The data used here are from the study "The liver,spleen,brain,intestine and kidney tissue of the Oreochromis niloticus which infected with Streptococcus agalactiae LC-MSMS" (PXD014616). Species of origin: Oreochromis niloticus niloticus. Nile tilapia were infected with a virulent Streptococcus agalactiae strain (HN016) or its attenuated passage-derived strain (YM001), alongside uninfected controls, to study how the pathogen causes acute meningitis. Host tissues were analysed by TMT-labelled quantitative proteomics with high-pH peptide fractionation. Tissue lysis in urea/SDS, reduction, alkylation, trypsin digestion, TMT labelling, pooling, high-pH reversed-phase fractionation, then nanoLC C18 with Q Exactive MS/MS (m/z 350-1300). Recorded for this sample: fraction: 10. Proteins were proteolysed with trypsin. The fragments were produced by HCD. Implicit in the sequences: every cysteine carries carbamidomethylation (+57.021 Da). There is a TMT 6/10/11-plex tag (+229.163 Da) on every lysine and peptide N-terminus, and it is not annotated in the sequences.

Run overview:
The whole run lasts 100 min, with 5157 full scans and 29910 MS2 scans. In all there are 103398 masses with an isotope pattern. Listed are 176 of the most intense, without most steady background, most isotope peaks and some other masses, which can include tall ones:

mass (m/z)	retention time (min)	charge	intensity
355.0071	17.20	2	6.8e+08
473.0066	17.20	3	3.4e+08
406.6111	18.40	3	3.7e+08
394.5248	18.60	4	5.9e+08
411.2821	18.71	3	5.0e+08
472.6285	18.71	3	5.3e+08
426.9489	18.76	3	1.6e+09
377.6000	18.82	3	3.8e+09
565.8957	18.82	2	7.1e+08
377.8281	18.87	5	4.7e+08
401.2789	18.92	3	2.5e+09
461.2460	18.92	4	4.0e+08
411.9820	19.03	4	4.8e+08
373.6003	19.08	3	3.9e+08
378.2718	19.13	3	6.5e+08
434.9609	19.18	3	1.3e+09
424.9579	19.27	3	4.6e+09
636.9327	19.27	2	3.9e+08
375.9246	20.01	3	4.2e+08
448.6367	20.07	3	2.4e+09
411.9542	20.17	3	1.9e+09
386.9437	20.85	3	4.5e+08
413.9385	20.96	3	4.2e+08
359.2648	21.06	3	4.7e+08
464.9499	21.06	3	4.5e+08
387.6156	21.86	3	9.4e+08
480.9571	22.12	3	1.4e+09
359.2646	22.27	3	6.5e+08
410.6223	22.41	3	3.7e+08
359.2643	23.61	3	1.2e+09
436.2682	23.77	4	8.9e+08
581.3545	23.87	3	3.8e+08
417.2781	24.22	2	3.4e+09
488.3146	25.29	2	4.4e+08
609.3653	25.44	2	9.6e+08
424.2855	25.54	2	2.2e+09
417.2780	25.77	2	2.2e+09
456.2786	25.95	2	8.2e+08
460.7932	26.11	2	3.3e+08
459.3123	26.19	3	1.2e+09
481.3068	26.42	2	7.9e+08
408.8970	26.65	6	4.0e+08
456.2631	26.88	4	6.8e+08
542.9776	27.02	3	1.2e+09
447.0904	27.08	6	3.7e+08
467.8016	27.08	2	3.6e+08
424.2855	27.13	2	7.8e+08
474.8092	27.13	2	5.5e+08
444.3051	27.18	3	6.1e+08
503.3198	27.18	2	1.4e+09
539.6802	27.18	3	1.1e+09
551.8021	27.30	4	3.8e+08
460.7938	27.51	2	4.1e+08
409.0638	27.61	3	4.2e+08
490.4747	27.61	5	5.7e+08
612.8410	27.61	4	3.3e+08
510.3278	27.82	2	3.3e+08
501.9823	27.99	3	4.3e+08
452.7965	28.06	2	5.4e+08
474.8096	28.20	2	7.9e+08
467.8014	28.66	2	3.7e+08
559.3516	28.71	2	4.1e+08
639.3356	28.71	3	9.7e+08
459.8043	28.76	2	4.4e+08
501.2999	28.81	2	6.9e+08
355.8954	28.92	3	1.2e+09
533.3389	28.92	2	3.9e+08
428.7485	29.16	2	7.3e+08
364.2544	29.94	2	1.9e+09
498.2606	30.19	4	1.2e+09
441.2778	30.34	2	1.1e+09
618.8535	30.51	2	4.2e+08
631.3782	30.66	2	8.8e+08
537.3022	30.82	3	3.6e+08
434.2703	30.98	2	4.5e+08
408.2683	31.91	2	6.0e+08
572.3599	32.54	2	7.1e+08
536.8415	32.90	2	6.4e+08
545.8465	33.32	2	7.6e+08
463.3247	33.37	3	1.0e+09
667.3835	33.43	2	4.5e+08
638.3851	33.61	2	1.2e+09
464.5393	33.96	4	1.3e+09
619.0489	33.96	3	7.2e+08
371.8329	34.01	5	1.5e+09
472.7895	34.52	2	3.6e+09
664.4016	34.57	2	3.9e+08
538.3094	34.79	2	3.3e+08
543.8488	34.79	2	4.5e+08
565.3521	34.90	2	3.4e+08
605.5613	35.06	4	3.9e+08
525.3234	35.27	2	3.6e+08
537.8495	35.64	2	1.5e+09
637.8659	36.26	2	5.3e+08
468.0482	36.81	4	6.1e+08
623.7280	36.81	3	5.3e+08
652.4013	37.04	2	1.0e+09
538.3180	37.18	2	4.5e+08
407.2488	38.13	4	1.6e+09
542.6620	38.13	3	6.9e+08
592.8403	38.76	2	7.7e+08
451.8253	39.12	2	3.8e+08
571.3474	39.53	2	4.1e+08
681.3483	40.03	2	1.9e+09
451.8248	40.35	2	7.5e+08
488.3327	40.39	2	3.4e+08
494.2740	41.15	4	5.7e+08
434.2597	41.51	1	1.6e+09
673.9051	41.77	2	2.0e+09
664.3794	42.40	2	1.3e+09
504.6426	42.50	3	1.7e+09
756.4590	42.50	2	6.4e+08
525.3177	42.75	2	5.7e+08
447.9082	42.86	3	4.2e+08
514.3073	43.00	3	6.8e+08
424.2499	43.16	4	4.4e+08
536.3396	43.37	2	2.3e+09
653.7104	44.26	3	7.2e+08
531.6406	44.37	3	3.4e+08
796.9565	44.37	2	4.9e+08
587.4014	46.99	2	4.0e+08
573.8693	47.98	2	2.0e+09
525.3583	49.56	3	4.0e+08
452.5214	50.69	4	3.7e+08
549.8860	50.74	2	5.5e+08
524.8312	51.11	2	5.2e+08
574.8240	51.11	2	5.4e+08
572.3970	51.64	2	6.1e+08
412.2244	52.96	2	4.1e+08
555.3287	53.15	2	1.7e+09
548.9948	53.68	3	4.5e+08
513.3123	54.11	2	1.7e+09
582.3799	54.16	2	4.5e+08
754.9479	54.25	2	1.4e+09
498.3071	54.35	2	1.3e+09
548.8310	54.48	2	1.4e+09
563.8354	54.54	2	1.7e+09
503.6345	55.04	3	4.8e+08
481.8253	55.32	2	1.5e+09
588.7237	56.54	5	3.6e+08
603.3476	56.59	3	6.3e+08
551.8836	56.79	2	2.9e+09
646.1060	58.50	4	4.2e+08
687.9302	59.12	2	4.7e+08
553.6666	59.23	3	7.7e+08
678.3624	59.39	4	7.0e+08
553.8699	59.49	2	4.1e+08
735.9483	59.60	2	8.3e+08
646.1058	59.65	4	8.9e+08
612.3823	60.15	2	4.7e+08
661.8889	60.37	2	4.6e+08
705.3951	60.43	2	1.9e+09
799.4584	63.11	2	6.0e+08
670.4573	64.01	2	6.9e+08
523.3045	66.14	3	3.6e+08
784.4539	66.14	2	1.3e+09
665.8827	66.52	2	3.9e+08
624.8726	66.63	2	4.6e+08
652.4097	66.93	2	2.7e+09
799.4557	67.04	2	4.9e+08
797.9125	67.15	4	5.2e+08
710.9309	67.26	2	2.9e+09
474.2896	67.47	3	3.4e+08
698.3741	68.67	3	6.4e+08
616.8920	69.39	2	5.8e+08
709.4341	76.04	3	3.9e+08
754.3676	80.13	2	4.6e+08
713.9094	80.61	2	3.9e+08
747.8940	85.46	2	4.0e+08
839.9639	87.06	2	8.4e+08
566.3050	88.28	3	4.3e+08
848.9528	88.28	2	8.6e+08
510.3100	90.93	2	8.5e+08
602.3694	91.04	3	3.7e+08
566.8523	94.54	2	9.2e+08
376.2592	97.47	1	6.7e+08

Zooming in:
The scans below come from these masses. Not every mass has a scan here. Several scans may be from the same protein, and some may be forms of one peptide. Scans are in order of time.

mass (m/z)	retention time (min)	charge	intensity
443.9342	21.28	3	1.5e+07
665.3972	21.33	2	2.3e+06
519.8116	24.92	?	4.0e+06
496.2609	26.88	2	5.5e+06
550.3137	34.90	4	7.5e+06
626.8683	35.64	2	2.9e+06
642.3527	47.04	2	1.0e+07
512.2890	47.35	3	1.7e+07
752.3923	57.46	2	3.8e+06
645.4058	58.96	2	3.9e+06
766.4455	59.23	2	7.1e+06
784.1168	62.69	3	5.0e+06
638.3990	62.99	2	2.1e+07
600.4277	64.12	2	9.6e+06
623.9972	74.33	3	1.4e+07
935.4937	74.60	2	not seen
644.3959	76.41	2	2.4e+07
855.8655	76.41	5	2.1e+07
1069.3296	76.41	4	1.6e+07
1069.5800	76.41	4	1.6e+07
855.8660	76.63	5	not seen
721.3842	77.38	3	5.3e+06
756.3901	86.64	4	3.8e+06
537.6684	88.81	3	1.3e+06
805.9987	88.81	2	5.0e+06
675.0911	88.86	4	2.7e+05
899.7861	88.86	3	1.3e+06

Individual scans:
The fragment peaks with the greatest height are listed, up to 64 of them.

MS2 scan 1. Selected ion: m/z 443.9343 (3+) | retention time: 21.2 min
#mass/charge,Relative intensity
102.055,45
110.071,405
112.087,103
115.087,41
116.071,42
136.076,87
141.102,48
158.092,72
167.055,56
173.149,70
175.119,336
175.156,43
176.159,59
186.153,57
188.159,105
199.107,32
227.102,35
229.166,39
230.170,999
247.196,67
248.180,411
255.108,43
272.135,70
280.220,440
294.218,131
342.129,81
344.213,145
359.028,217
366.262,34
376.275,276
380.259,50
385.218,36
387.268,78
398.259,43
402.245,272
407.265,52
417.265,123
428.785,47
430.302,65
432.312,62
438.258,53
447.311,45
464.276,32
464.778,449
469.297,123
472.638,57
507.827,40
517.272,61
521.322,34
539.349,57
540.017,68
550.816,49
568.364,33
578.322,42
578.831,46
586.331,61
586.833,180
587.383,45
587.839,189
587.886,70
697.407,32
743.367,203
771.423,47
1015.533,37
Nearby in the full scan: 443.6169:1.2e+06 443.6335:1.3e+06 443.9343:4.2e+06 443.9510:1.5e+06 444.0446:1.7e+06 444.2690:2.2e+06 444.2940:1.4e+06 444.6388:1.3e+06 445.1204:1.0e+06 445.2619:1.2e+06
Interpreted peaks: 175.119 (y1) | 402.245 (y3) | 517.272 (y4) | 743.367 (y6) | 294.218 (b1++) | 407.265 (b3++) | 464.778 (b4++) | 521.322 (b5++) | 158.092 (y1-NH3) | 272.135 (y2-NH3) | 385.218 (y3-NH3) | 398.259 (b3-H2O++) | 438.258 (precursor-NH3+++) | 342.129 (PED internal) | 102.055 (E immonium) | 112.087 (R-NH3 immonium) | 230.170 (tag ion)
Top candidate: KPEDINR
Probability: 99%
Source protein: Scaffold protein ILK (ILK, A0A669CFV1)

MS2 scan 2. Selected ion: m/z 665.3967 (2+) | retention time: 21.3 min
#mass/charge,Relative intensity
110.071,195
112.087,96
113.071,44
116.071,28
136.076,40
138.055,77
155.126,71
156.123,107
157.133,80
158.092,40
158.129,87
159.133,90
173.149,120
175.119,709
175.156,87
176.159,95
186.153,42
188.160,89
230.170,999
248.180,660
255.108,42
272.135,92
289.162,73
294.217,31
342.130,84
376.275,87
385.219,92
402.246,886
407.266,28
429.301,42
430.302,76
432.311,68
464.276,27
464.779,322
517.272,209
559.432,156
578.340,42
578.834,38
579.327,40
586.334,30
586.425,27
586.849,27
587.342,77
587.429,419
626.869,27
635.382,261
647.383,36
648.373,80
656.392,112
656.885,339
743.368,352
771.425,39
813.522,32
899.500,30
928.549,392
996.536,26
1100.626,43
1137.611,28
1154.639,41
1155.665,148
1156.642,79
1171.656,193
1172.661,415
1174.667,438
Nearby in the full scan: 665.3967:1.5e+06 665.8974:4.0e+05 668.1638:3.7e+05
Same neutral mass as scan 1, in a different charge state and at about the same time. The peaks in common include that scan's b4++, y1, y3, y4 and y6.
Interpreted peaks: 175.119 (y1) | 289.162 (y2) | 402.246 (y3) | 517.272 (y4) | 743.368 (y6) | 587.429 (b1) | 813.522 (b3) | 928.549 (b4) | 464.779 (b4++) | 578.340 (b6++) | 158.092 (y1-NH3) | 272.135 (y2-NH3) | 385.219 (y3-NH3) | 559.432 (a1) | 656.392 (precursor-H2O++) | 656.885 (precursor-NH3++) | 342.130 (PED internal) | 112.087 (R-NH3 immonium) | 230.170 (tag ion)
Top candidate: KPEDINR
Probability: 95%
Source protein: Scaffold protein ILK (ILK, A0A669CFV1)

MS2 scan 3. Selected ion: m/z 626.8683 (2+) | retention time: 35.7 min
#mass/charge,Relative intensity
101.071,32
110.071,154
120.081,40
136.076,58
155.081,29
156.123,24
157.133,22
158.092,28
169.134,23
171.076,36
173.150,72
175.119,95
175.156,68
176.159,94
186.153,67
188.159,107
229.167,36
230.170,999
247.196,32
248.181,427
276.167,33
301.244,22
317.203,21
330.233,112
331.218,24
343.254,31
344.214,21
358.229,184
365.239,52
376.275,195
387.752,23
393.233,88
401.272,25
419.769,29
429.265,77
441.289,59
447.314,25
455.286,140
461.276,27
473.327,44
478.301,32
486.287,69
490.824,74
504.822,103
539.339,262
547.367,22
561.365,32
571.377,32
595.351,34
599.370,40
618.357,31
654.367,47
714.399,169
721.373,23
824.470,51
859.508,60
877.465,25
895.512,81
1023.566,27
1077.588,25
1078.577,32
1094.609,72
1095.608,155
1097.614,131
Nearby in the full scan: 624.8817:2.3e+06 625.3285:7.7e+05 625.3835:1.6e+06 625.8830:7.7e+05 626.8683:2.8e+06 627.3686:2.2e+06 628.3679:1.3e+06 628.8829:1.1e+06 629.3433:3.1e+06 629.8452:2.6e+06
Interpreted peaks: 376.275 (y1) | 539.339 (y2) | 654.367 (y3) | 824.470 (y5) | 895.512 (y6) | 358.229 (b1) | 429.265 (b2) | 486.287 (b3) | 599.370 (b4) | 714.399 (b5) | 877.465 (b6) | 330.233 (a1) | 401.272 (a2) | 571.377 (a4) | 618.357 (precursor-NH3++) | 101.071 (Q immonium) | 136.076 (Y immonium) | 230.170 (tag ion)
Top candidate: QAGIDYK
Probability: 99%
Source protein: Scaffold protein ILK (ILK, A0A669CFV1)

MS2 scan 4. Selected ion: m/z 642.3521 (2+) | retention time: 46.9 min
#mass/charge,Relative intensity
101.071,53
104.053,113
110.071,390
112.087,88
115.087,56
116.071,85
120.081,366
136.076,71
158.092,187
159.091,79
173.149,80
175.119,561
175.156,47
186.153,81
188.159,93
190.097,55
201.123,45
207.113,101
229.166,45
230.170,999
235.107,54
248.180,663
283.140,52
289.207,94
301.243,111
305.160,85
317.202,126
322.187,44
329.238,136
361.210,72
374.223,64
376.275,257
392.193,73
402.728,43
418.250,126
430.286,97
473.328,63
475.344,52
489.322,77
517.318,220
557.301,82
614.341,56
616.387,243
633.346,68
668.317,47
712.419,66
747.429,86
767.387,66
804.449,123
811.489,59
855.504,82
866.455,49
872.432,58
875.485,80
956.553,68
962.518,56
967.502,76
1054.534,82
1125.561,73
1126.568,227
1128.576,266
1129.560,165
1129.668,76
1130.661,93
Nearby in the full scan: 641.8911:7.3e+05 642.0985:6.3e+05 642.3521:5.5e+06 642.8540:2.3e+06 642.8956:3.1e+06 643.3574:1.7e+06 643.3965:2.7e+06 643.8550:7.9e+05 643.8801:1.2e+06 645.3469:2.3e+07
Interpreted peaks: 175.119 (y1) | 322.187 (y2) | 668.317 (y6) | 767.387 (y7) | 866.455 (y8) | 967.502 (y9) | 317.202 (b1) | 418.250 (b2) | 517.318 (b3) | 616.387 (b4) | 747.429 (b5) | 804.449 (b6) | 875.485 (b7) | 962.518 (b8) | 158.092 (y1-NH3) | 305.160 (y2-NH3) | 392.193 (y3-NH3) | 289.207 (a1) | 489.322 (a3) | 633.346 (precursor-H2O++) | 104.053 (M immonium) | 112.087 (R-NH3 immonium) | 120.081 (F immonium) | 230.170 (tag ion)
Top candidate: STVVMGASFR
Probability: 99%
Source protein: Transaldolase (TALDO1, A0A669DVG3)

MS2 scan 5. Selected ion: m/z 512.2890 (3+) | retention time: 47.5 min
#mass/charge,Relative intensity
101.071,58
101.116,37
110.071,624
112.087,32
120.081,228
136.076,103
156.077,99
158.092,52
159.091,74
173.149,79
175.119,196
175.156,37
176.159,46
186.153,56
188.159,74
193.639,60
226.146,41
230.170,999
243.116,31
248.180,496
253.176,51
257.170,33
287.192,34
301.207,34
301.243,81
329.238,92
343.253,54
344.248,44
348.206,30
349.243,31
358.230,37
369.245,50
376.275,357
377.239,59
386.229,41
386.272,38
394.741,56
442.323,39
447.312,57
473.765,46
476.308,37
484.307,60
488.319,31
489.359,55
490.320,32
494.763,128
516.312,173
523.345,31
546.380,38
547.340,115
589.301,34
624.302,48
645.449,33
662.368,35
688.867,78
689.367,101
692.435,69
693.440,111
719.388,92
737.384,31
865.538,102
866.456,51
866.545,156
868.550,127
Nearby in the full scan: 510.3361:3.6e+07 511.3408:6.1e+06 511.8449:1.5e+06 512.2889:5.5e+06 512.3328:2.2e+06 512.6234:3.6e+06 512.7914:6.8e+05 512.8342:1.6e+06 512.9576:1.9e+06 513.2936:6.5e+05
Interpreted peaks: 376.275 (y1) | 490.320 (y2) | 547.340 (y3) | 662.368 (y4) | 719.388 (y5) | 386.272 (b1) | 193.639 (b1++) | 494.763 (b6++) | 516.312 (b2-NH3) | 112.087 (R-NH3 immonium) | 120.081 (F immonium) | 159.091 (W immonium) | 230.170 (tag ion)
Top candidate: RFPWGDGNK
Probability: 99%
Source protein: Cytochrome c oxidase subunit (I3JZ09)

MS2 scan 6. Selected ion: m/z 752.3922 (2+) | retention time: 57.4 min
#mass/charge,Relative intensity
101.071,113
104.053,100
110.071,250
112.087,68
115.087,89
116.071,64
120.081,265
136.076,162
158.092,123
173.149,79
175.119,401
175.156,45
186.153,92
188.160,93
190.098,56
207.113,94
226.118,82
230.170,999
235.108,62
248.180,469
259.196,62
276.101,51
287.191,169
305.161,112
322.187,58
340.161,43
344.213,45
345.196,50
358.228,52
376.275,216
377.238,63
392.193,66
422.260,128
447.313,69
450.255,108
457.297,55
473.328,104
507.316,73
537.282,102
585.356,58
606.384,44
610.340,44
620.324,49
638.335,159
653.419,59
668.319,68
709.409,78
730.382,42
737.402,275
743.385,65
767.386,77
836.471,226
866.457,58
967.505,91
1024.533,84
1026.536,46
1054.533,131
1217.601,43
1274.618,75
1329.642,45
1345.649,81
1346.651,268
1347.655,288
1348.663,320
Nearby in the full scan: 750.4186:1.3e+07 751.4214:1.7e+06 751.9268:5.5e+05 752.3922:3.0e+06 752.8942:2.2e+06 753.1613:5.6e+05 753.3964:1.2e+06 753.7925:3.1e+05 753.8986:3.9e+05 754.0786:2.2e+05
Compared with scan 4, the neutral mass is about 220.08 Da heavier. Shared peaks include scan 4's y1, y2, y6, y7 and y8. Shifted by that mass: scan 4's b1 to 537.282 (b3 here), b2 to 638.335 (b4 here), b3 to 737.402 (b5 here), b4 to 836.471 (b6 here), b5 to 967.505 (b7 here).
Interpreted peaks: 175.119 (y1) | 322.187 (y2) | 668.319 (y6) | 767.386 (y7) | 866.457 (y8) | 1054.533 (y10) | 1217.601 (y11) | 287.191 (b1) | 450.255 (b2) | 537.282 (b3) | 638.335 (b4) | 737.402 (b5) | 836.471 (b6) | 967.505 (b7) | 1024.533 (b8) | 158.092 (y1-NH3) | 305.161 (y2-NH3) | 392.193 (y3-NH3) | 620.324 (b4-H2O) | 259.196 (a1) | 422.260 (a2) | 610.340 (a4) | 709.409 (a5) | 743.385 (precursor-H2O++) | 104.053 (M immonium) | 112.087 (R-NH3 immonium) | 120.081 (F immonium) | 136.076 (Y immonium) | 230.170 (tag ion)
Top candidate: GYSTVVMGASFR
Probability: 99%
Source protein: Transaldolase (TALDO1, A0A669DVG3)

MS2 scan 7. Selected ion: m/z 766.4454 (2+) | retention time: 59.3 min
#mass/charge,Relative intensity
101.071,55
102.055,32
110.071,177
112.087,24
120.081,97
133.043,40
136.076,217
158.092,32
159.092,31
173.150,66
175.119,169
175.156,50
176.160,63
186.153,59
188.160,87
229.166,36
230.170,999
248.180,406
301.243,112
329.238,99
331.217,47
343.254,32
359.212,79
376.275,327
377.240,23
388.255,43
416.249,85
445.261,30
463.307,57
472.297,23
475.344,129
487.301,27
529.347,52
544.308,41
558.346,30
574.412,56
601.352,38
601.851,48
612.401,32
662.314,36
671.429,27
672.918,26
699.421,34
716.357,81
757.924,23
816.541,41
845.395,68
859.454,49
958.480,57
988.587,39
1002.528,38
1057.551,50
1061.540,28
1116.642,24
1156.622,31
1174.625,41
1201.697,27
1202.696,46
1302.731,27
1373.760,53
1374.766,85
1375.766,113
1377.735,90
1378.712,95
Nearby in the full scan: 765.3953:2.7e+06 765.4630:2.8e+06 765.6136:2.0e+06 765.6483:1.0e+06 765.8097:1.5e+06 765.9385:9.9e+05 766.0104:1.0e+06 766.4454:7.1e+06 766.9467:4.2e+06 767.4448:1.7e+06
Interpreted peaks: 376.275 (y1) | 475.344 (y2) | 574.412 (y3) | 816.541 (y5) | 988.587 (y7) | 1116.642 (y8) | 416.249 (b1) | 544.308 (b2) | 716.357 (b4) | 845.395 (b5) | 958.480 (b6) | 1057.551 (b7) | 1156.622 (b8) | 388.255 (a1) | 101.071 (Q immonium) | 102.055 (E immonium) | 159.092 (W immonium) | 230.170 (tag ion)
Top candidate: WQGDEIVVK
Probability: 99%
Source protein: Scaffold protein ILK (ILK, A0A669CFV1)

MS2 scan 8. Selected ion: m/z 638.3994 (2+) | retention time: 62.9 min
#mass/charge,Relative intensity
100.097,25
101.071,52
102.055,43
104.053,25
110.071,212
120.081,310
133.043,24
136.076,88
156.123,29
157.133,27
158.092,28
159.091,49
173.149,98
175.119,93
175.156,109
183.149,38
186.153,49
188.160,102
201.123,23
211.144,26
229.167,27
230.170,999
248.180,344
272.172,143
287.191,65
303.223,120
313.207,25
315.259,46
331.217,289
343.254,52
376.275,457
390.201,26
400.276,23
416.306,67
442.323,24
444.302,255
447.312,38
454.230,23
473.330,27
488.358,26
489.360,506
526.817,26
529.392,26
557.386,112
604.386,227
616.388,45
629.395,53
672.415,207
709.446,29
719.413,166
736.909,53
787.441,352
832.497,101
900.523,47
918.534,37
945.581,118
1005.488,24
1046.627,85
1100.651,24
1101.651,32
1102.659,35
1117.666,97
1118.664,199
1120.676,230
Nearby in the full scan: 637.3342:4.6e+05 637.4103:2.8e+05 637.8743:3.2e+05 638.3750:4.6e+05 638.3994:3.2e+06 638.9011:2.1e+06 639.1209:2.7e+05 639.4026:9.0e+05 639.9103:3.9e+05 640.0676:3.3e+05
Interpreted peaks: 376.275 (y1) | 489.360 (y2) | 604.386 (y3) | 719.413 (y4) | 832.497 (y5) | 945.581 (y6) | 331.217 (b1) | 444.302 (b2) | 557.386 (b3) | 672.415 (b4) | 787.441 (b5) | 900.523 (b6) | 303.223 (a1) | 416.306 (a2) | 529.392 (a3) | 629.395 (precursor-H2O++) | 230.170 (tag ion)
Top candidate: TLIDDLK
Probability: 90%
Source protein: Annexin (anxa3b, I3J7N1)

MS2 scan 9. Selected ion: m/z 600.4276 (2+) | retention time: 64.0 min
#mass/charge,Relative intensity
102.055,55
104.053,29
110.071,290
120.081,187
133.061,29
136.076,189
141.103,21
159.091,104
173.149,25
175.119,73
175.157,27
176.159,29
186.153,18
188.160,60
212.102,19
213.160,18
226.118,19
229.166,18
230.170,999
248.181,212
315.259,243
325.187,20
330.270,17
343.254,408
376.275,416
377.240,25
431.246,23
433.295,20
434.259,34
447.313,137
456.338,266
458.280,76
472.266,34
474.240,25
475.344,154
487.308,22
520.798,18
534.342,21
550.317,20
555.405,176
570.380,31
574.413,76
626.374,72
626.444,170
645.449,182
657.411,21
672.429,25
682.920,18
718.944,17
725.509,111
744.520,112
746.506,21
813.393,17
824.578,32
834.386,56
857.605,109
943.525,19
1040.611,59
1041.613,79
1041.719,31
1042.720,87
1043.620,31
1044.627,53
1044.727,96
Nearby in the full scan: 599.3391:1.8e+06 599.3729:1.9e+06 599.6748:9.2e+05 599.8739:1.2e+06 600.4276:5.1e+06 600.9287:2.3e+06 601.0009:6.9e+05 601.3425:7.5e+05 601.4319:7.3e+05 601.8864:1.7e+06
Interpreted peaks: 376.275 (y1) | 475.344 (y2) | 574.413 (y3) | 645.449 (y4) | 744.520 (y5) | 857.605 (y6) | 343.254 (b1) | 456.338 (b2) | 555.405 (b3) | 626.444 (b4) | 725.509 (b5) | 824.578 (b6) | 315.259 (a1) | 213.160 (LV internal) | 230.170 (tag ion)
Top candidate: LLVAVVK
Probability: 98%
Source protein: Annexin (anxa3b, I3J7N1)

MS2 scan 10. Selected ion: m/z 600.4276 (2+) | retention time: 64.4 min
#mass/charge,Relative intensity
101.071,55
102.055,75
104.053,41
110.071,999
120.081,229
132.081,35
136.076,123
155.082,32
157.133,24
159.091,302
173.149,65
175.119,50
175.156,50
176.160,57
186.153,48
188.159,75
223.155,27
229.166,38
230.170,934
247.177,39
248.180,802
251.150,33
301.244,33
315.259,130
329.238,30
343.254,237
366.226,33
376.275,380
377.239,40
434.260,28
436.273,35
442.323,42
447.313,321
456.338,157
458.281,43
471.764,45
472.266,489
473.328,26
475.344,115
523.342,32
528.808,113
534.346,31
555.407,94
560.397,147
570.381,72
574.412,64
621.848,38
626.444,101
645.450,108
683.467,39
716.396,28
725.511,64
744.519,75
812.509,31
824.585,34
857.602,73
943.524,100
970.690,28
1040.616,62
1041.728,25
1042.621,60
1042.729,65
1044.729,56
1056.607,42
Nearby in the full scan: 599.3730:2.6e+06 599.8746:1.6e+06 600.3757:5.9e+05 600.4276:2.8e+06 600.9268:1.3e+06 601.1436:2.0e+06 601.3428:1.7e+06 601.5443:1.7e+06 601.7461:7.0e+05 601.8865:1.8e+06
Same precursor as scan 9 and at about the same time. Recurring here: that scan's b5, b6, y1, y2, y3, y4, y5 and y6.
Interpreted peaks: 376.275 (y1) | 475.344 (y2) | 574.412 (y3) | 645.450 (y4) | 744.519 (y5) | 857.602 (y6) | 343.254 (b1) | 456.338 (b2) | 555.407 (b3) | 626.444 (b4) | 725.511 (b5) | 824.585 (b6) | 315.259 (a1) | 230.170 (tag ion)
Top candidate: LLVAVVK
Probability: 98%
Source protein: Annexin (anxa3b, I3J7N1)

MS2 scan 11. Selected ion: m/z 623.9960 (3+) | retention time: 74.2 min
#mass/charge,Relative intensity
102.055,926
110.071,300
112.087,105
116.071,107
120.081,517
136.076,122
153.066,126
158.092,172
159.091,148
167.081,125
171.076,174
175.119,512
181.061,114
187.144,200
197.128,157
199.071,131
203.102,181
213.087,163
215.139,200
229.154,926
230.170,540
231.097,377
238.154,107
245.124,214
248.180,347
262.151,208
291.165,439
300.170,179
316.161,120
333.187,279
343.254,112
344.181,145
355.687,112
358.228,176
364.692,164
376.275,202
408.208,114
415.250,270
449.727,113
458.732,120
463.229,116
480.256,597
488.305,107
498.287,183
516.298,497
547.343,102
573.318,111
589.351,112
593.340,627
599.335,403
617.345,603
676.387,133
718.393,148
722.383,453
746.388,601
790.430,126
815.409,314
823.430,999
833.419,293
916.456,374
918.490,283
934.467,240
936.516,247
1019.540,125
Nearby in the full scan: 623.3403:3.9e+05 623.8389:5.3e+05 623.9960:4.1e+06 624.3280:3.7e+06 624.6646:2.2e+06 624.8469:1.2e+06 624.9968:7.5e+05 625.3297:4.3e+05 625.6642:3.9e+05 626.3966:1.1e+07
Interpreted peaks: 175.119 (y1) | 262.151 (y2) | 333.187 (y3) | 480.256 (y4) | 593.340 (y5) | 722.383 (y6) | 823.430 (y7) | 936.516 (y8) | 358.228 (b2) | 415.250 (b3) | 516.298 (b4) | 617.345 (b5) | 746.388 (b6) | 833.419 (b7) | 934.467 (b8) | 158.092 (y1-NH3) | 245.124 (y2-NH3) | 316.161 (y3-NH3) | 463.229 (y4-NH3) | 498.287 (b4-H2O) | 599.335 (b5-H2O) | 815.409 (b7-H2O) | 916.456 (b8-H2O) | 488.305 (a4) | 589.351 (a5) | 718.393 (a6) | 187.144 (TL-CO internal) | 197.128 (TL-H2O internal) | 203.102 (TT internal) | 213.087 (TE-H2O internal) | 215.139 (TL internal) | 231.097 (TE internal) | 344.181 (LTE internal) | 102.055 (E immonium) | 112.087 (R-NH3 immonium) | 120.081 (F immonium) | 230.170 (tag ion)
Top candidate: GAGTTESTLTEIFASR
Probability: 99%
Source protein: Annexin (anxa3b, I3J7N1)

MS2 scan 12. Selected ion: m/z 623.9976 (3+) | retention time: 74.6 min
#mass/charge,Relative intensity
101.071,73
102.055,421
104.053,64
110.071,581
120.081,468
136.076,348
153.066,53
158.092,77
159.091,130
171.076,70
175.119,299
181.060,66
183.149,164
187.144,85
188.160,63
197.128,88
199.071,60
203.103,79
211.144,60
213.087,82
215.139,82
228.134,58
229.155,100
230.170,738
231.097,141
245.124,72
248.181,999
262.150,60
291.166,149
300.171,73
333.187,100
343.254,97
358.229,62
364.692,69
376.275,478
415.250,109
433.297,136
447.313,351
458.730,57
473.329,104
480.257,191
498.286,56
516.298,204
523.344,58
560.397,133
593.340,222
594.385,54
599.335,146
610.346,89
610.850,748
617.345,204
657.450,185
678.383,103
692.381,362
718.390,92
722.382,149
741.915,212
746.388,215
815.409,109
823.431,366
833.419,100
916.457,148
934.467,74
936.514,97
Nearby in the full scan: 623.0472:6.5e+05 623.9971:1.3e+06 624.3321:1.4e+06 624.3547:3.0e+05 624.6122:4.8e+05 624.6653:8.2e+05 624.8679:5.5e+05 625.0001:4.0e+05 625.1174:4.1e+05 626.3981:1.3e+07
Same precursor as scan 11 and at about the same time. Shared peaks include that scan's y1, y2, y3, y4, y5, y6, y7 and y8.
Interpreted peaks: 175.119 (y1) | 262.150 (y2) | 333.187 (y3) | 480.257 (y4) | 593.340 (y5) | 722.382 (y6) | 823.431 (y7) | 936.514 (y8) | 358.229 (b2) | 415.250 (b3) | 516.298 (b4) | 617.345 (b5) | 746.388 (b6) | 833.419 (b7) | 934.467 (b8) | 158.092 (y1-NH3) | 245.124 (y2-NH3) | 498.286 (b4-H2O) | 599.335 (b5-H2O) | 815.409 (b7-H2O) | 916.457 (b8-H2O) | 718.390 (a6) | 102.055 (E immonium) | 120.081 (F immonium) | 230.170 (tag ion)
Top candidate: GAGTTESTLTEIFASR
Probability: 99%
Source protein: Annexin (anxa3b, I3J7N1)

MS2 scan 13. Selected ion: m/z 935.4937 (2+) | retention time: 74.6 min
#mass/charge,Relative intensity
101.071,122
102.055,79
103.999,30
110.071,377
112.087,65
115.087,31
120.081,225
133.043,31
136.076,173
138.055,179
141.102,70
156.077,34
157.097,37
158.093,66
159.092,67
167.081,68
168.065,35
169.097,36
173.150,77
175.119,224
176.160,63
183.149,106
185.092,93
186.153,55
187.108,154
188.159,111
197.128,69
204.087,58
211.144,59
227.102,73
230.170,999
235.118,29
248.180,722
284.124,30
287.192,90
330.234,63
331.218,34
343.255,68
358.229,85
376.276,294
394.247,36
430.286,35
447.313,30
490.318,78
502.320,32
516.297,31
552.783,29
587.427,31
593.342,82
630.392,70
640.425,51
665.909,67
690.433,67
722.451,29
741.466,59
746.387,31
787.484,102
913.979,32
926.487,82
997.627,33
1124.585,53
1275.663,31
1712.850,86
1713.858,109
The same neutral mass as scan 12, in a different charge state and at about the same time. Shared peaks include scan 12's b2, b4, b6, y1 and y5.
Interpreted peaks: 175.119 (y1) | 593.342 (y5) | 1124.585 (y10) | 287.192 (b1) | 358.229 (b2) | 516.297 (b4) | 746.387 (b6) | 158.093 (y1-NH3) | 330.234 (a2) | 926.487 (precursor-H2O++) | 102.055 (E immonium) | 112.087 (R-NH3 immonium) | 120.081 (F immonium) | 230.170 (tag ion)
Top candidate: GAGTTESTLTEIFASR
Probability: 90%
Source protein: Annexin (anxa3b, I3J7N1)

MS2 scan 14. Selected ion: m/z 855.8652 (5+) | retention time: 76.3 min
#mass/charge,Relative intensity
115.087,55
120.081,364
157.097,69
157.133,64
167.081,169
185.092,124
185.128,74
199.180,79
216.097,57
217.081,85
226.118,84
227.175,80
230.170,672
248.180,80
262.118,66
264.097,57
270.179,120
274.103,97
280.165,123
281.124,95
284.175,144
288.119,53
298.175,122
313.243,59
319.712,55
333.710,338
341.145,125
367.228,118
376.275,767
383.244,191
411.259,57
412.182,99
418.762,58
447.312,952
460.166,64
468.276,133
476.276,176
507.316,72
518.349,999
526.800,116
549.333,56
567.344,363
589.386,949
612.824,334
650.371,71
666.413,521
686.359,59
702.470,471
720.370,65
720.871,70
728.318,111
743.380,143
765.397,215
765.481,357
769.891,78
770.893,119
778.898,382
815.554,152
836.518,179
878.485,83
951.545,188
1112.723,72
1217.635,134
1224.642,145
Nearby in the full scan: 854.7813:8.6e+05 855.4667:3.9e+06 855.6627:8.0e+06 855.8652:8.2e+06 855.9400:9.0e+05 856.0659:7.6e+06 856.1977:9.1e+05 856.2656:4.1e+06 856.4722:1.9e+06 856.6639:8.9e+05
Interpreted peaks: 376.275 (y1) | 447.312 (y2) | 518.349 (y3) | 589.386 (y4) | 702.470 (y5) | 815.554 (y6) | 1112.723 (y9) | 367.228 (b1) | 468.276 (b2) | 567.344 (b3) | 284.175 (b3++) | 666.413 (b4) | 333.710 (b4++) | 765.481 (b5) | 383.244 (b5++) | 836.518 (b6) | 418.762 (b6++) | 951.545 (b7) | 476.276 (b7++) | 526.800 (b8++) | 1224.642 (b10) | 612.824 (b10++) | 686.359 (b11++) | 743.380 (b12++) | 778.898 (b13++) | 1217.635 (b18++) | 549.333 (b3-H2O) | 769.891 (b13-H2O++) | 157.097 (PS-CO internal) | 157.133 (AI-CO internal) | 167.081 (PS-H2O internal) | 185.092 (PS internal) | 185.128 (AI internal) | 199.180 (LI-CO internal) | 216.097 (TN internal) | 217.081 (DT internal) | 226.118 (PQ internal) | 227.175 (LI internal) | 262.118 (FN internal) | 270.179 (VVA internal) | 274.103 (DTG internal) | 280.165 (PSL-H2O internal) | 288.119 (ADT internal) | 298.175 (PSL internal) | 341.145 (PQD internal) | 411.259 (PSLI internal) | 412.182 (PQDA internal) | 650.371 (EYK internal) | 765.397 (DEYK internal) | 120.081 (F immonium) | 230.170 (tag ion)
Top candidate: HTVVVADTGDFNAIDEYKPQDATTNPSLILAAAK picked at isotope +2
Probability: 90%
Close rivals: HTVVVADTGDFNAIDEYKPQDATTN[+0.9840]PSLILAAAK picked at isotope +1 (confidence 5%)
The extra dalton could be deamidation or an isotope peak.
Source protein: Transaldolase (TALDO1, A0A669DVG3)

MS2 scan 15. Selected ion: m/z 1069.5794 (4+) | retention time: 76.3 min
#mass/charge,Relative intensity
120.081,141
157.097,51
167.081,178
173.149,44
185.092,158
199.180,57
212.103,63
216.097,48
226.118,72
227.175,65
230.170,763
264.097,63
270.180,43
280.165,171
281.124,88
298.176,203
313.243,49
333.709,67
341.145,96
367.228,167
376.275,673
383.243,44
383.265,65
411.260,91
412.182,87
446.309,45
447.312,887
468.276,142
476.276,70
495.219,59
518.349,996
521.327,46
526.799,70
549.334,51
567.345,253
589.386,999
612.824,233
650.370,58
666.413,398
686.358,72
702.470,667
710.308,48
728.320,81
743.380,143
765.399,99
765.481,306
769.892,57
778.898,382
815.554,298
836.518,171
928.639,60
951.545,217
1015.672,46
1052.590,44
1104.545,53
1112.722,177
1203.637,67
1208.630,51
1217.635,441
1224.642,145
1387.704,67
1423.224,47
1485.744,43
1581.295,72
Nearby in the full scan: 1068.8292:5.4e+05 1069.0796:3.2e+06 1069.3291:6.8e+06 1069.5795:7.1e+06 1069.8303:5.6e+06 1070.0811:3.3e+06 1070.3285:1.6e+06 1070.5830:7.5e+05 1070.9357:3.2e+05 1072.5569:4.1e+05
Interpreted peaks: 376.275 (y1) | 447.312 (y2) | 518.349 (y3) | 589.386 (y4) | 702.470 (y5) | 815.554 (y6) | 928.639 (y7) | 1015.672 (y8) | 1112.722 (y9) | 367.228 (b1) | 468.276 (b2) | 567.345 (b3) | 666.413 (b4) | 333.709 (b4++) | 765.481 (b5) | 383.243 (b5++) | 836.518 (b6) | 951.545 (b7) | 476.276 (b7++) | 1052.590 (b8) | 526.799 (b8++) | 1224.642 (b10) | 612.824 (b10++) | 686.358 (b11++) | 1485.744 (b12) | 743.380 (b12++) | 778.898 (b13++) | 1217.635 (b18++) | 1387.704 (b21++) | 1423.224 (b22++) | 1581.295 (b25++) | 549.334 (b3-H2O) | 769.892 (b13-H2O++) | 1208.630 (b18-H2O++) | 157.097 (PS-CO internal) | 167.081 (PS-H2O internal) | 185.092 (PS internal) | 199.180 (LI-CO internal) | 212.103 (NP internal) | 216.097 (TN internal) | 226.118 (PQ internal) | 227.175 (LI internal) | 270.180 (VVA internal) | 280.165 (PSL-H2O internal) | 298.176 (PSL internal) | 341.145 (PQD internal) | 411.260 (PSLI internal) | 412.182 (PQDA internal) | 521.327 (YK internal) | 650.370 (EYK internal) | 765.399 (DEYK internal) | 120.081 (F immonium) | 230.170 (tag ion)
Top candidate: HTVVVADTGDFNAIDEYKPQDATTNPSLILAAAK picked at isotope +2
Probability: 95%
Source protein: Transaldolase (TALDO1, A0A669DVG3)

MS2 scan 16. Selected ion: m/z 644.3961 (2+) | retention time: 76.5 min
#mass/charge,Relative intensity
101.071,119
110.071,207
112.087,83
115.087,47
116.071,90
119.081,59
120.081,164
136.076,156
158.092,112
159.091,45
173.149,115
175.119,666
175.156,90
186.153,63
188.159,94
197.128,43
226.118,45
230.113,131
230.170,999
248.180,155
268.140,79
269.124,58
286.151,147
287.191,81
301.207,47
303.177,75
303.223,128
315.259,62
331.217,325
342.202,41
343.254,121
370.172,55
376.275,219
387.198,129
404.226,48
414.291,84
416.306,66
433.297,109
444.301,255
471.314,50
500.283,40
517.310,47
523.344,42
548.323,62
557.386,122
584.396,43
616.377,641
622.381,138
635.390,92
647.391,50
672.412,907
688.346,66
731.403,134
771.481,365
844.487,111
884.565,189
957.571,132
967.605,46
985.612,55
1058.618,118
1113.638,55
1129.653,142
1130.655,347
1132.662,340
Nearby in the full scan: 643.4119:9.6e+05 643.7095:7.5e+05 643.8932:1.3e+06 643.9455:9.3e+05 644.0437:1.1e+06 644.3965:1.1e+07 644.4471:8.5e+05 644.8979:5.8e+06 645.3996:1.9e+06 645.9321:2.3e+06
Interpreted peaks: 175.119 (y1) | 303.177 (y2) | 404.226 (y3) | 517.310 (y4) | 616.377 (y5) | 731.403 (y6) | 844.487 (y7) | 957.571 (y8) | 331.217 (b1) | 444.301 (b2) | 557.386 (b3) | 672.412 (b4) | 771.481 (b5) | 884.565 (b6) | 985.612 (b7) | 158.092 (y1-NH3) | 286.151 (y2-NH3) | 387.198 (y3-NH3) | 500.283 (y4-NH3) | 967.605 (b7-H2O) | 303.223 (a1) | 416.306 (a2) | 635.390 (precursor-H2O++) | 230.113 (TQ internal) | 342.202 (LID internal) | 101.071 (Q immonium) | 112.087 (R-NH3 immonium) | 230.170 (tag ion)
Top candidate: TLIDVLTQR
Probability: 99%
Source protein: Annexin (anxa3b, I3J7N1)

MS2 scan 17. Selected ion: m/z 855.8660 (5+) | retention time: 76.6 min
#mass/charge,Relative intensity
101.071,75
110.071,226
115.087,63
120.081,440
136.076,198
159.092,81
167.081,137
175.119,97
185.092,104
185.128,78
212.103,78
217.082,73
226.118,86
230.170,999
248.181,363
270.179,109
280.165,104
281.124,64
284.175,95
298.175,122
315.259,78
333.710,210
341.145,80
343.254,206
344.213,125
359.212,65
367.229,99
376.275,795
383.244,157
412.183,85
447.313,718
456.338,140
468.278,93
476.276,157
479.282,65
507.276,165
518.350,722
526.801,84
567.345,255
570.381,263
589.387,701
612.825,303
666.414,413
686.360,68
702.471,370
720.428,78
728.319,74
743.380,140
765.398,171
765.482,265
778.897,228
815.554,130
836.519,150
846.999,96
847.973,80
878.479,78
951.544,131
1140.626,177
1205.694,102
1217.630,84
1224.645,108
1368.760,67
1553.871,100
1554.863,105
Interpreted peaks: 376.275 (y1) | 447.313 (y2) | 518.350 (y3) | 589.387 (y4) | 702.471 (y5) | 815.554 (y6) | 367.229 (b1) | 468.278 (b2) | 567.345 (b3) | 284.175 (b3++) | 666.414 (b4) | 333.710 (b4++) | 765.482 (b5) | 383.244 (b5++) | 836.519 (b6) | 951.544 (b7) | 476.276 (b7++) | 526.801 (b8++) | 1224.645 (b10) | 612.825 (b10++) | 686.360 (b11++) | 743.380 (b12++) | 778.897 (b13++) | 1217.630 (b18++) | 167.081 (PS-H2O internal) | 185.092 (PS internal) | 185.128 (AI internal) | 212.103 (NP internal) | 217.082 (DT internal) | 226.118 (PQ internal) | 270.179 (VVA internal) | 280.165 (PSL-H2O internal) | 298.175 (PSL internal) | 341.145 (PQD internal) | 412.183 (PQDA internal) | 765.398 (DEYK internal) | 101.071 (Q immonium) | 110.071 (H immonium) | 120.081 (F immonium) | 136.076 (Y immonium) | 230.170 (tag ion)
Top candidate: HTVVVADTGDFNAIDEYKPQDATTNPSLILAAAK picked at isotope +2
Probability: 90%
Source protein: Transaldolase (TALDO1, A0A669DVG3)

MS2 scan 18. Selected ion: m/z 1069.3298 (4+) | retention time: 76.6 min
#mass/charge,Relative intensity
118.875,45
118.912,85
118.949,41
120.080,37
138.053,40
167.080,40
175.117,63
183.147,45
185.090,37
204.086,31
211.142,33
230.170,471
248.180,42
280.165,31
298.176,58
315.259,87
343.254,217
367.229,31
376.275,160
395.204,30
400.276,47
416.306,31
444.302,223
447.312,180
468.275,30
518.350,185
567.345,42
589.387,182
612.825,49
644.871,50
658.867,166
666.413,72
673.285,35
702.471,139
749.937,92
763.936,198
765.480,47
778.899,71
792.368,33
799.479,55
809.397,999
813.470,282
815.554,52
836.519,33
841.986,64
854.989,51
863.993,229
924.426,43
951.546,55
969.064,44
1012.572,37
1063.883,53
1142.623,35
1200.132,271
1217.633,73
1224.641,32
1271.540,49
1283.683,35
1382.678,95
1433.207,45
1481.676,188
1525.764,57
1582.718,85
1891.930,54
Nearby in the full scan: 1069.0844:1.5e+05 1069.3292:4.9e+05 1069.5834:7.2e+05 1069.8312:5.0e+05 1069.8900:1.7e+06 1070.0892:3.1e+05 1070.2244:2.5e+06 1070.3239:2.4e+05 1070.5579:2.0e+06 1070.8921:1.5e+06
Interpreted peaks: 376.275 (y1) | 447.312 (y2) | 518.350 (y3) | 589.387 (y4) | 702.471 (y5) | 815.554 (y6) | 367.229 (b1) | 468.275 (b2) | 567.345 (b3) | 666.413 (b4) | 765.480 (b5) | 836.519 (b6) | 951.546 (b7) | 1224.641 (b10) | 612.825 (b10++) | 778.899 (b13++) | 1217.633 (b18++) | 280.165 (PSL-H2O internal) | 298.176 (PSL internal) | 120.080 (F immonium) | 230.170 (tag ion)
Top candidate: HTVVVADTGDFNAIDEYKPQDATTNPSLILAAAK picked at isotope +1
Probability: 85%
Close rivals: something unlisted (confidence 15%)
Source protein: Transaldolase (TALDO1, A0A669DVG3)

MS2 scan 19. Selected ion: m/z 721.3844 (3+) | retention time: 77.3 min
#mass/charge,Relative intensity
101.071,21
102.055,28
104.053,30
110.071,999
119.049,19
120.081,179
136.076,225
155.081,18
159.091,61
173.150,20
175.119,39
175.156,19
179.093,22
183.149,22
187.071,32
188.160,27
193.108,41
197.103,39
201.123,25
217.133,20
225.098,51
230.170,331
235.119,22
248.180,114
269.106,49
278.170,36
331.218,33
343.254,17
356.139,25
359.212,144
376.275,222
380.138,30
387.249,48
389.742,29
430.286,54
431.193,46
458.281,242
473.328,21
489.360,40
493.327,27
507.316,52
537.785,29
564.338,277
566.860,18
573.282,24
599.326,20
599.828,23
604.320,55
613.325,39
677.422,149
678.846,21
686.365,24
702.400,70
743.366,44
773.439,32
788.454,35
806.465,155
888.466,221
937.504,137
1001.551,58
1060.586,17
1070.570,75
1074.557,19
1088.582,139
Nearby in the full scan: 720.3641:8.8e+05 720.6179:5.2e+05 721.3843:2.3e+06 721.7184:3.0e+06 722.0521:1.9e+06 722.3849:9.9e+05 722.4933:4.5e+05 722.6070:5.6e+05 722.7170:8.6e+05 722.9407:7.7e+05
Interpreted peaks: 376.275 (y1) | 507.316 (y2) | 564.338 (y3) | 677.422 (y4) | 806.465 (y5) | 937.504 (y6) | 1074.557 (y7) | 537.785 (y7++) | 359.212 (b1) | 458.281 (b2) | 702.400 (b4) | 773.439 (b5) | 888.466 (b6) | 1001.551 (b7) | 1088.582 (b8) | 613.325 (b9++) | 678.846 (b10++) | 743.366 (b11++) | 788.454 (y5-H2O) | 1070.570 (b8-H2O) | 604.320 (b9-H2O++) | 331.218 (a1) | 430.286 (a2) | 1060.586 (a8) | 187.071 (AD internal) | 197.103 (SH-CO internal) | 201.123 (LS internal) | 225.098 (SH internal) | 269.106 (HM internal) | 356.139 (SHM internal) | 431.193 (PFAD internal) | 102.055 (E immonium) | 104.053 (M immonium) | 110.071 (H immonium) | 120.081 (F immonium) | 230.170 (tag ion)
Top candidate: EVPFADLSHMEIGMK
Probability: 99%
Source protein: Scaffold protein ILK (ILK, A0A669CFV1)

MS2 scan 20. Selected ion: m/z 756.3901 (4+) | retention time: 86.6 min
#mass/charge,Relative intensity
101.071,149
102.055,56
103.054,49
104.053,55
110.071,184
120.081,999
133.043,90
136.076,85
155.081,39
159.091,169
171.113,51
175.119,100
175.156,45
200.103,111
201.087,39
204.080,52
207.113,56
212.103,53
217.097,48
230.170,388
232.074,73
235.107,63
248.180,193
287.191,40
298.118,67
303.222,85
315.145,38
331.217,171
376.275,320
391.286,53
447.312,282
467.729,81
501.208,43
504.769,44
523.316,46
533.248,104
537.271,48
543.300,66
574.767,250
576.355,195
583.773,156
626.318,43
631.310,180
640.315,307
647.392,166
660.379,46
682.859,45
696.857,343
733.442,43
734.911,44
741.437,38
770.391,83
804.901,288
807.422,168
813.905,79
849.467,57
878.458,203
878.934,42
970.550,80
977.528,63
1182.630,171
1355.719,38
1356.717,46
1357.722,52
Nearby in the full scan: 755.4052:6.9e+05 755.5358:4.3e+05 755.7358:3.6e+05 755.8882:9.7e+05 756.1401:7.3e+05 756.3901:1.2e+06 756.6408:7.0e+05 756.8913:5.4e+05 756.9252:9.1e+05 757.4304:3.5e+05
Interpreted peaks: 376.275 (y1) | 447.312 (y2) | 576.355 (y3) | 647.392 (y4) | 807.422 (y5) | 878.458 (y6) | 977.528 (y7) | 523.316 (b3) | 660.379 (b4) | 467.729 (b6++) | 533.248 (b7++) | 583.773 (b8++) | 640.315 (b9++) | 696.857 (b10++) | 770.391 (b11++) | 813.905 (b12++) | 574.767 (b8-H2O++) | 631.310 (b9-H2O++) | 804.901 (b12-H2O++) | 878.934 (b13-NH3++) | 171.113 (AV internal) | 200.103 (AQ internal) | 201.087 (AE internal) | 204.080 (AC-CO internal) | 207.113 (FS-CO internal) | 217.097 (FS-H2O internal) | 232.074 (AC internal) | 235.107 (FS internal) | 101.071 (Q immonium) | 102.055 (E immonium) | 104.053 (M immonium) | 110.071 (H immonium) | 120.081 (F immonium) | 133.043 (C(cam) immonium) | 230.170 (tag ion)
Top candidate: HGVHCNMTLLFSFAQAVACAEAK picked at isotope +2
Probability: 98%
Source protein: Transaldolase (TALDO1, A0A669DVG3)

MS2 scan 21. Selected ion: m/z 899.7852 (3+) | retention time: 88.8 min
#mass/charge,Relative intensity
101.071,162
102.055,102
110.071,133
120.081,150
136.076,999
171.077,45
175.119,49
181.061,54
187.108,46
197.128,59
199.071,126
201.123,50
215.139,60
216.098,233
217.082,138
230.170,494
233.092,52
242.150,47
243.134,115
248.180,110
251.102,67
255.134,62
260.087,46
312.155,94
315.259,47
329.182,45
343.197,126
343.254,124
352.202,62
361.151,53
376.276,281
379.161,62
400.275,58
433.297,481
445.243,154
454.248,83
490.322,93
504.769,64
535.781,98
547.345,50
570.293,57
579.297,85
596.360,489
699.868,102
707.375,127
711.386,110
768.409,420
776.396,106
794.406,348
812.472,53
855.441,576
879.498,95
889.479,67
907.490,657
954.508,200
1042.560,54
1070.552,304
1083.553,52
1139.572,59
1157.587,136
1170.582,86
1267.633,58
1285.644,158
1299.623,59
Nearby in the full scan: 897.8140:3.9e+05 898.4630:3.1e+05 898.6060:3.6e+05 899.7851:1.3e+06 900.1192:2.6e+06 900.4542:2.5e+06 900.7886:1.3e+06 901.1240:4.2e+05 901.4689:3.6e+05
Interpreted peaks: 376.276 (y1) | 433.297 (y2) | 596.360 (y3) | 711.386 (y4) | 768.409 (y5) | 855.441 (y6) | 954.508 (y7) | 1083.553 (y8) | 1170.582 (y9) | 1299.623 (y10) | 343.254 (b1) | 490.322 (b2) | 547.345 (b3) | 707.375 (b4) | 794.406 (b5) | 907.490 (b6) | 1070.552 (b7) | 1157.587 (b8) | 1285.644 (b9) | 776.396 (b5-H2O) | 889.479 (b6-H2O) | 1139.572 (b8-H2O) | 1267.633 (b9-H2O) | 315.259 (a1) | 879.498 (a6) | 1042.560 (a7) | 187.108 (VS internal) | 199.071 (ES-H2O internal) | 201.123 (SL internal) | 215.139 (LE-CO internal) | 216.098 (SQ internal) | 217.082 (ES internal) | 233.092 (YS-H2O internal) | 242.150 (QL internal) | 243.134 (LE internal) | 251.102 (YS internal) | 260.087 (SGD internal) | 329.182 (SQL internal) | 361.151 (CSL internal) | 379.161 (YSQ internal) | 101.071 (Q immonium) | 102.055 (E immonium) | 120.081 (F immonium) | 136.076 (Y immonium) | 230.170 (tag ion)
Top candidate: LFGCSLYSQLESEVSGDYGK
Probability: 99%
Source protein: Annexin (anxa3b, I3J7N1)

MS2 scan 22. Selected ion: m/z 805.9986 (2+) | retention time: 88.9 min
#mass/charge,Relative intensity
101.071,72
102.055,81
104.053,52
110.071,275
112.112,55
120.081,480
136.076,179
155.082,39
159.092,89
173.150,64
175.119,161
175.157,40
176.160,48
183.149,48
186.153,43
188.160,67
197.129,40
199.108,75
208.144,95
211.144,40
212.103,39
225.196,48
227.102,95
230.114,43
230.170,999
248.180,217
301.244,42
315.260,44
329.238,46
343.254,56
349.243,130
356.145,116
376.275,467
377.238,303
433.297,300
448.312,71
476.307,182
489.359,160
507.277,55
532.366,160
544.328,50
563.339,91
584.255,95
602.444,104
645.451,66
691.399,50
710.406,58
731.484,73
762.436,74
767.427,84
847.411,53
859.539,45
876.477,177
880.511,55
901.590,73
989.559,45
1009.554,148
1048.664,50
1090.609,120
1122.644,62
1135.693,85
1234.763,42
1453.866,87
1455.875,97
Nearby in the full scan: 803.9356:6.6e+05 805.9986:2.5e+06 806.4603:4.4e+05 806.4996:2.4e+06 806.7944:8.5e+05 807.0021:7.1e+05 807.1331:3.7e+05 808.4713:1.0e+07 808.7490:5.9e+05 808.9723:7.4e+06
Interpreted peaks: 376.275 (y1) | 489.359 (y2) | 602.444 (y3) | 731.484 (y4) | 901.590 (y6) | 1048.664 (y7) | 1135.693 (y8) | 1234.763 (y9) | 377.238 (b1) | 476.307 (b2) | 563.339 (b3) | 710.406 (b4) | 767.427 (b5) | 880.511 (b6) | 1009.554 (b7) | 1122.644 (b8) | 349.243 (a1) | 448.312 (a2) | 102.055 (E immonium) | 120.081 (F immonium) | 230.170 (tag ion)
Top candidate: FVSFGLEILK
Probability: 99%
Source protein: Transaldolase (TALDO1, A0A669DVG3)

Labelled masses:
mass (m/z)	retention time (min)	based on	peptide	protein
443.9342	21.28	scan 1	KPEDINR	ILK
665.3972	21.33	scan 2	KPEDINR	ILK
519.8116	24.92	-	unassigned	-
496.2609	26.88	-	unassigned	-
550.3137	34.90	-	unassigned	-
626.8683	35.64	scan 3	QAGIDYK	ILK
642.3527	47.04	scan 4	STVVMGASFR	TALDO1
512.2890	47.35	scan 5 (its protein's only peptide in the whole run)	RFPWGDGNK	Cytochrome c oxidase subunit (I3JZ09) (rests on one peptide)
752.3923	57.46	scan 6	GYSTVVMGASFR	TALDO1
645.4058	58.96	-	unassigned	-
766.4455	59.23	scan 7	WQGDEIVVK	ILK
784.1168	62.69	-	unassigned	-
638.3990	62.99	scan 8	TLIDDLK	anxa3b
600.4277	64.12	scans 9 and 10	LLVAVVK	anxa3b
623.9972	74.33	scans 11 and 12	GAGTTESTLTEIFASR	anxa3b
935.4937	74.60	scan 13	GAGTTESTLTEIFASR	anxa3b
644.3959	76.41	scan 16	TLIDVLTQR	anxa3b
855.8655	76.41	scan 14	HTVVVADTGDFNAIDEYKPQDATTNPSLILAAAK picked at isotope +2	TALDO1
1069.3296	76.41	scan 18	HTVVVADTGDFNAIDEYKPQDATTNPSLILAAAK picked at isotope +1	TALDO1
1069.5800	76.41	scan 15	HTVVVADTGDFNAIDEYKPQDATTNPSLILAAAK picked at isotope +2	TALDO1
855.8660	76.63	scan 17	HTVVVADTGDFNAIDEYKPQDATTNPSLILAAAK picked at isotope +2	TALDO1
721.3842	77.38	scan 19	EVPFADLSHMEIGMK	ILK
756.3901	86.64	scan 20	HGVHCNMTLLFSFAQAVACAEAK picked at isotope +2	TALDO1
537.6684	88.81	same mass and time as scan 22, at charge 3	FVSFGLEILK	TALDO1
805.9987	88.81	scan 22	FVSFGLEILK	TALDO1
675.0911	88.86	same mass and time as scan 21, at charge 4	LFGCSLYSQLESEVSGDYGK	anxa3b
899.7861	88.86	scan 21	LFGCSLYSQLESEVSGDYGK	anxa3b

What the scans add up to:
- Scans 1, 2, 3, 7 and 19: 4 peptides of Scaffold protein ILK (ILK, A0A669CFV1). These scans cover residues 229-235, 256-264, 408-414 and 433-447 of its 496 residues.
- Scans 4, 6, 14, 15, 17, 18, 20 and 22: 5 peptides of Transaldolase (TALDO1, A0A669DVG3). These scans cover residues 22-55, 89-98, 161-183 and 229-240 of its 355 residues.
- Scans 8, 9, 10, 11, 12, 13, 16 and 21: 5 peptides of Annexin (anxa3b, I3J7N1). These scans cover residues 55-63, 82-88, 120-135, 254-260 and 309-328 of its 338 residues.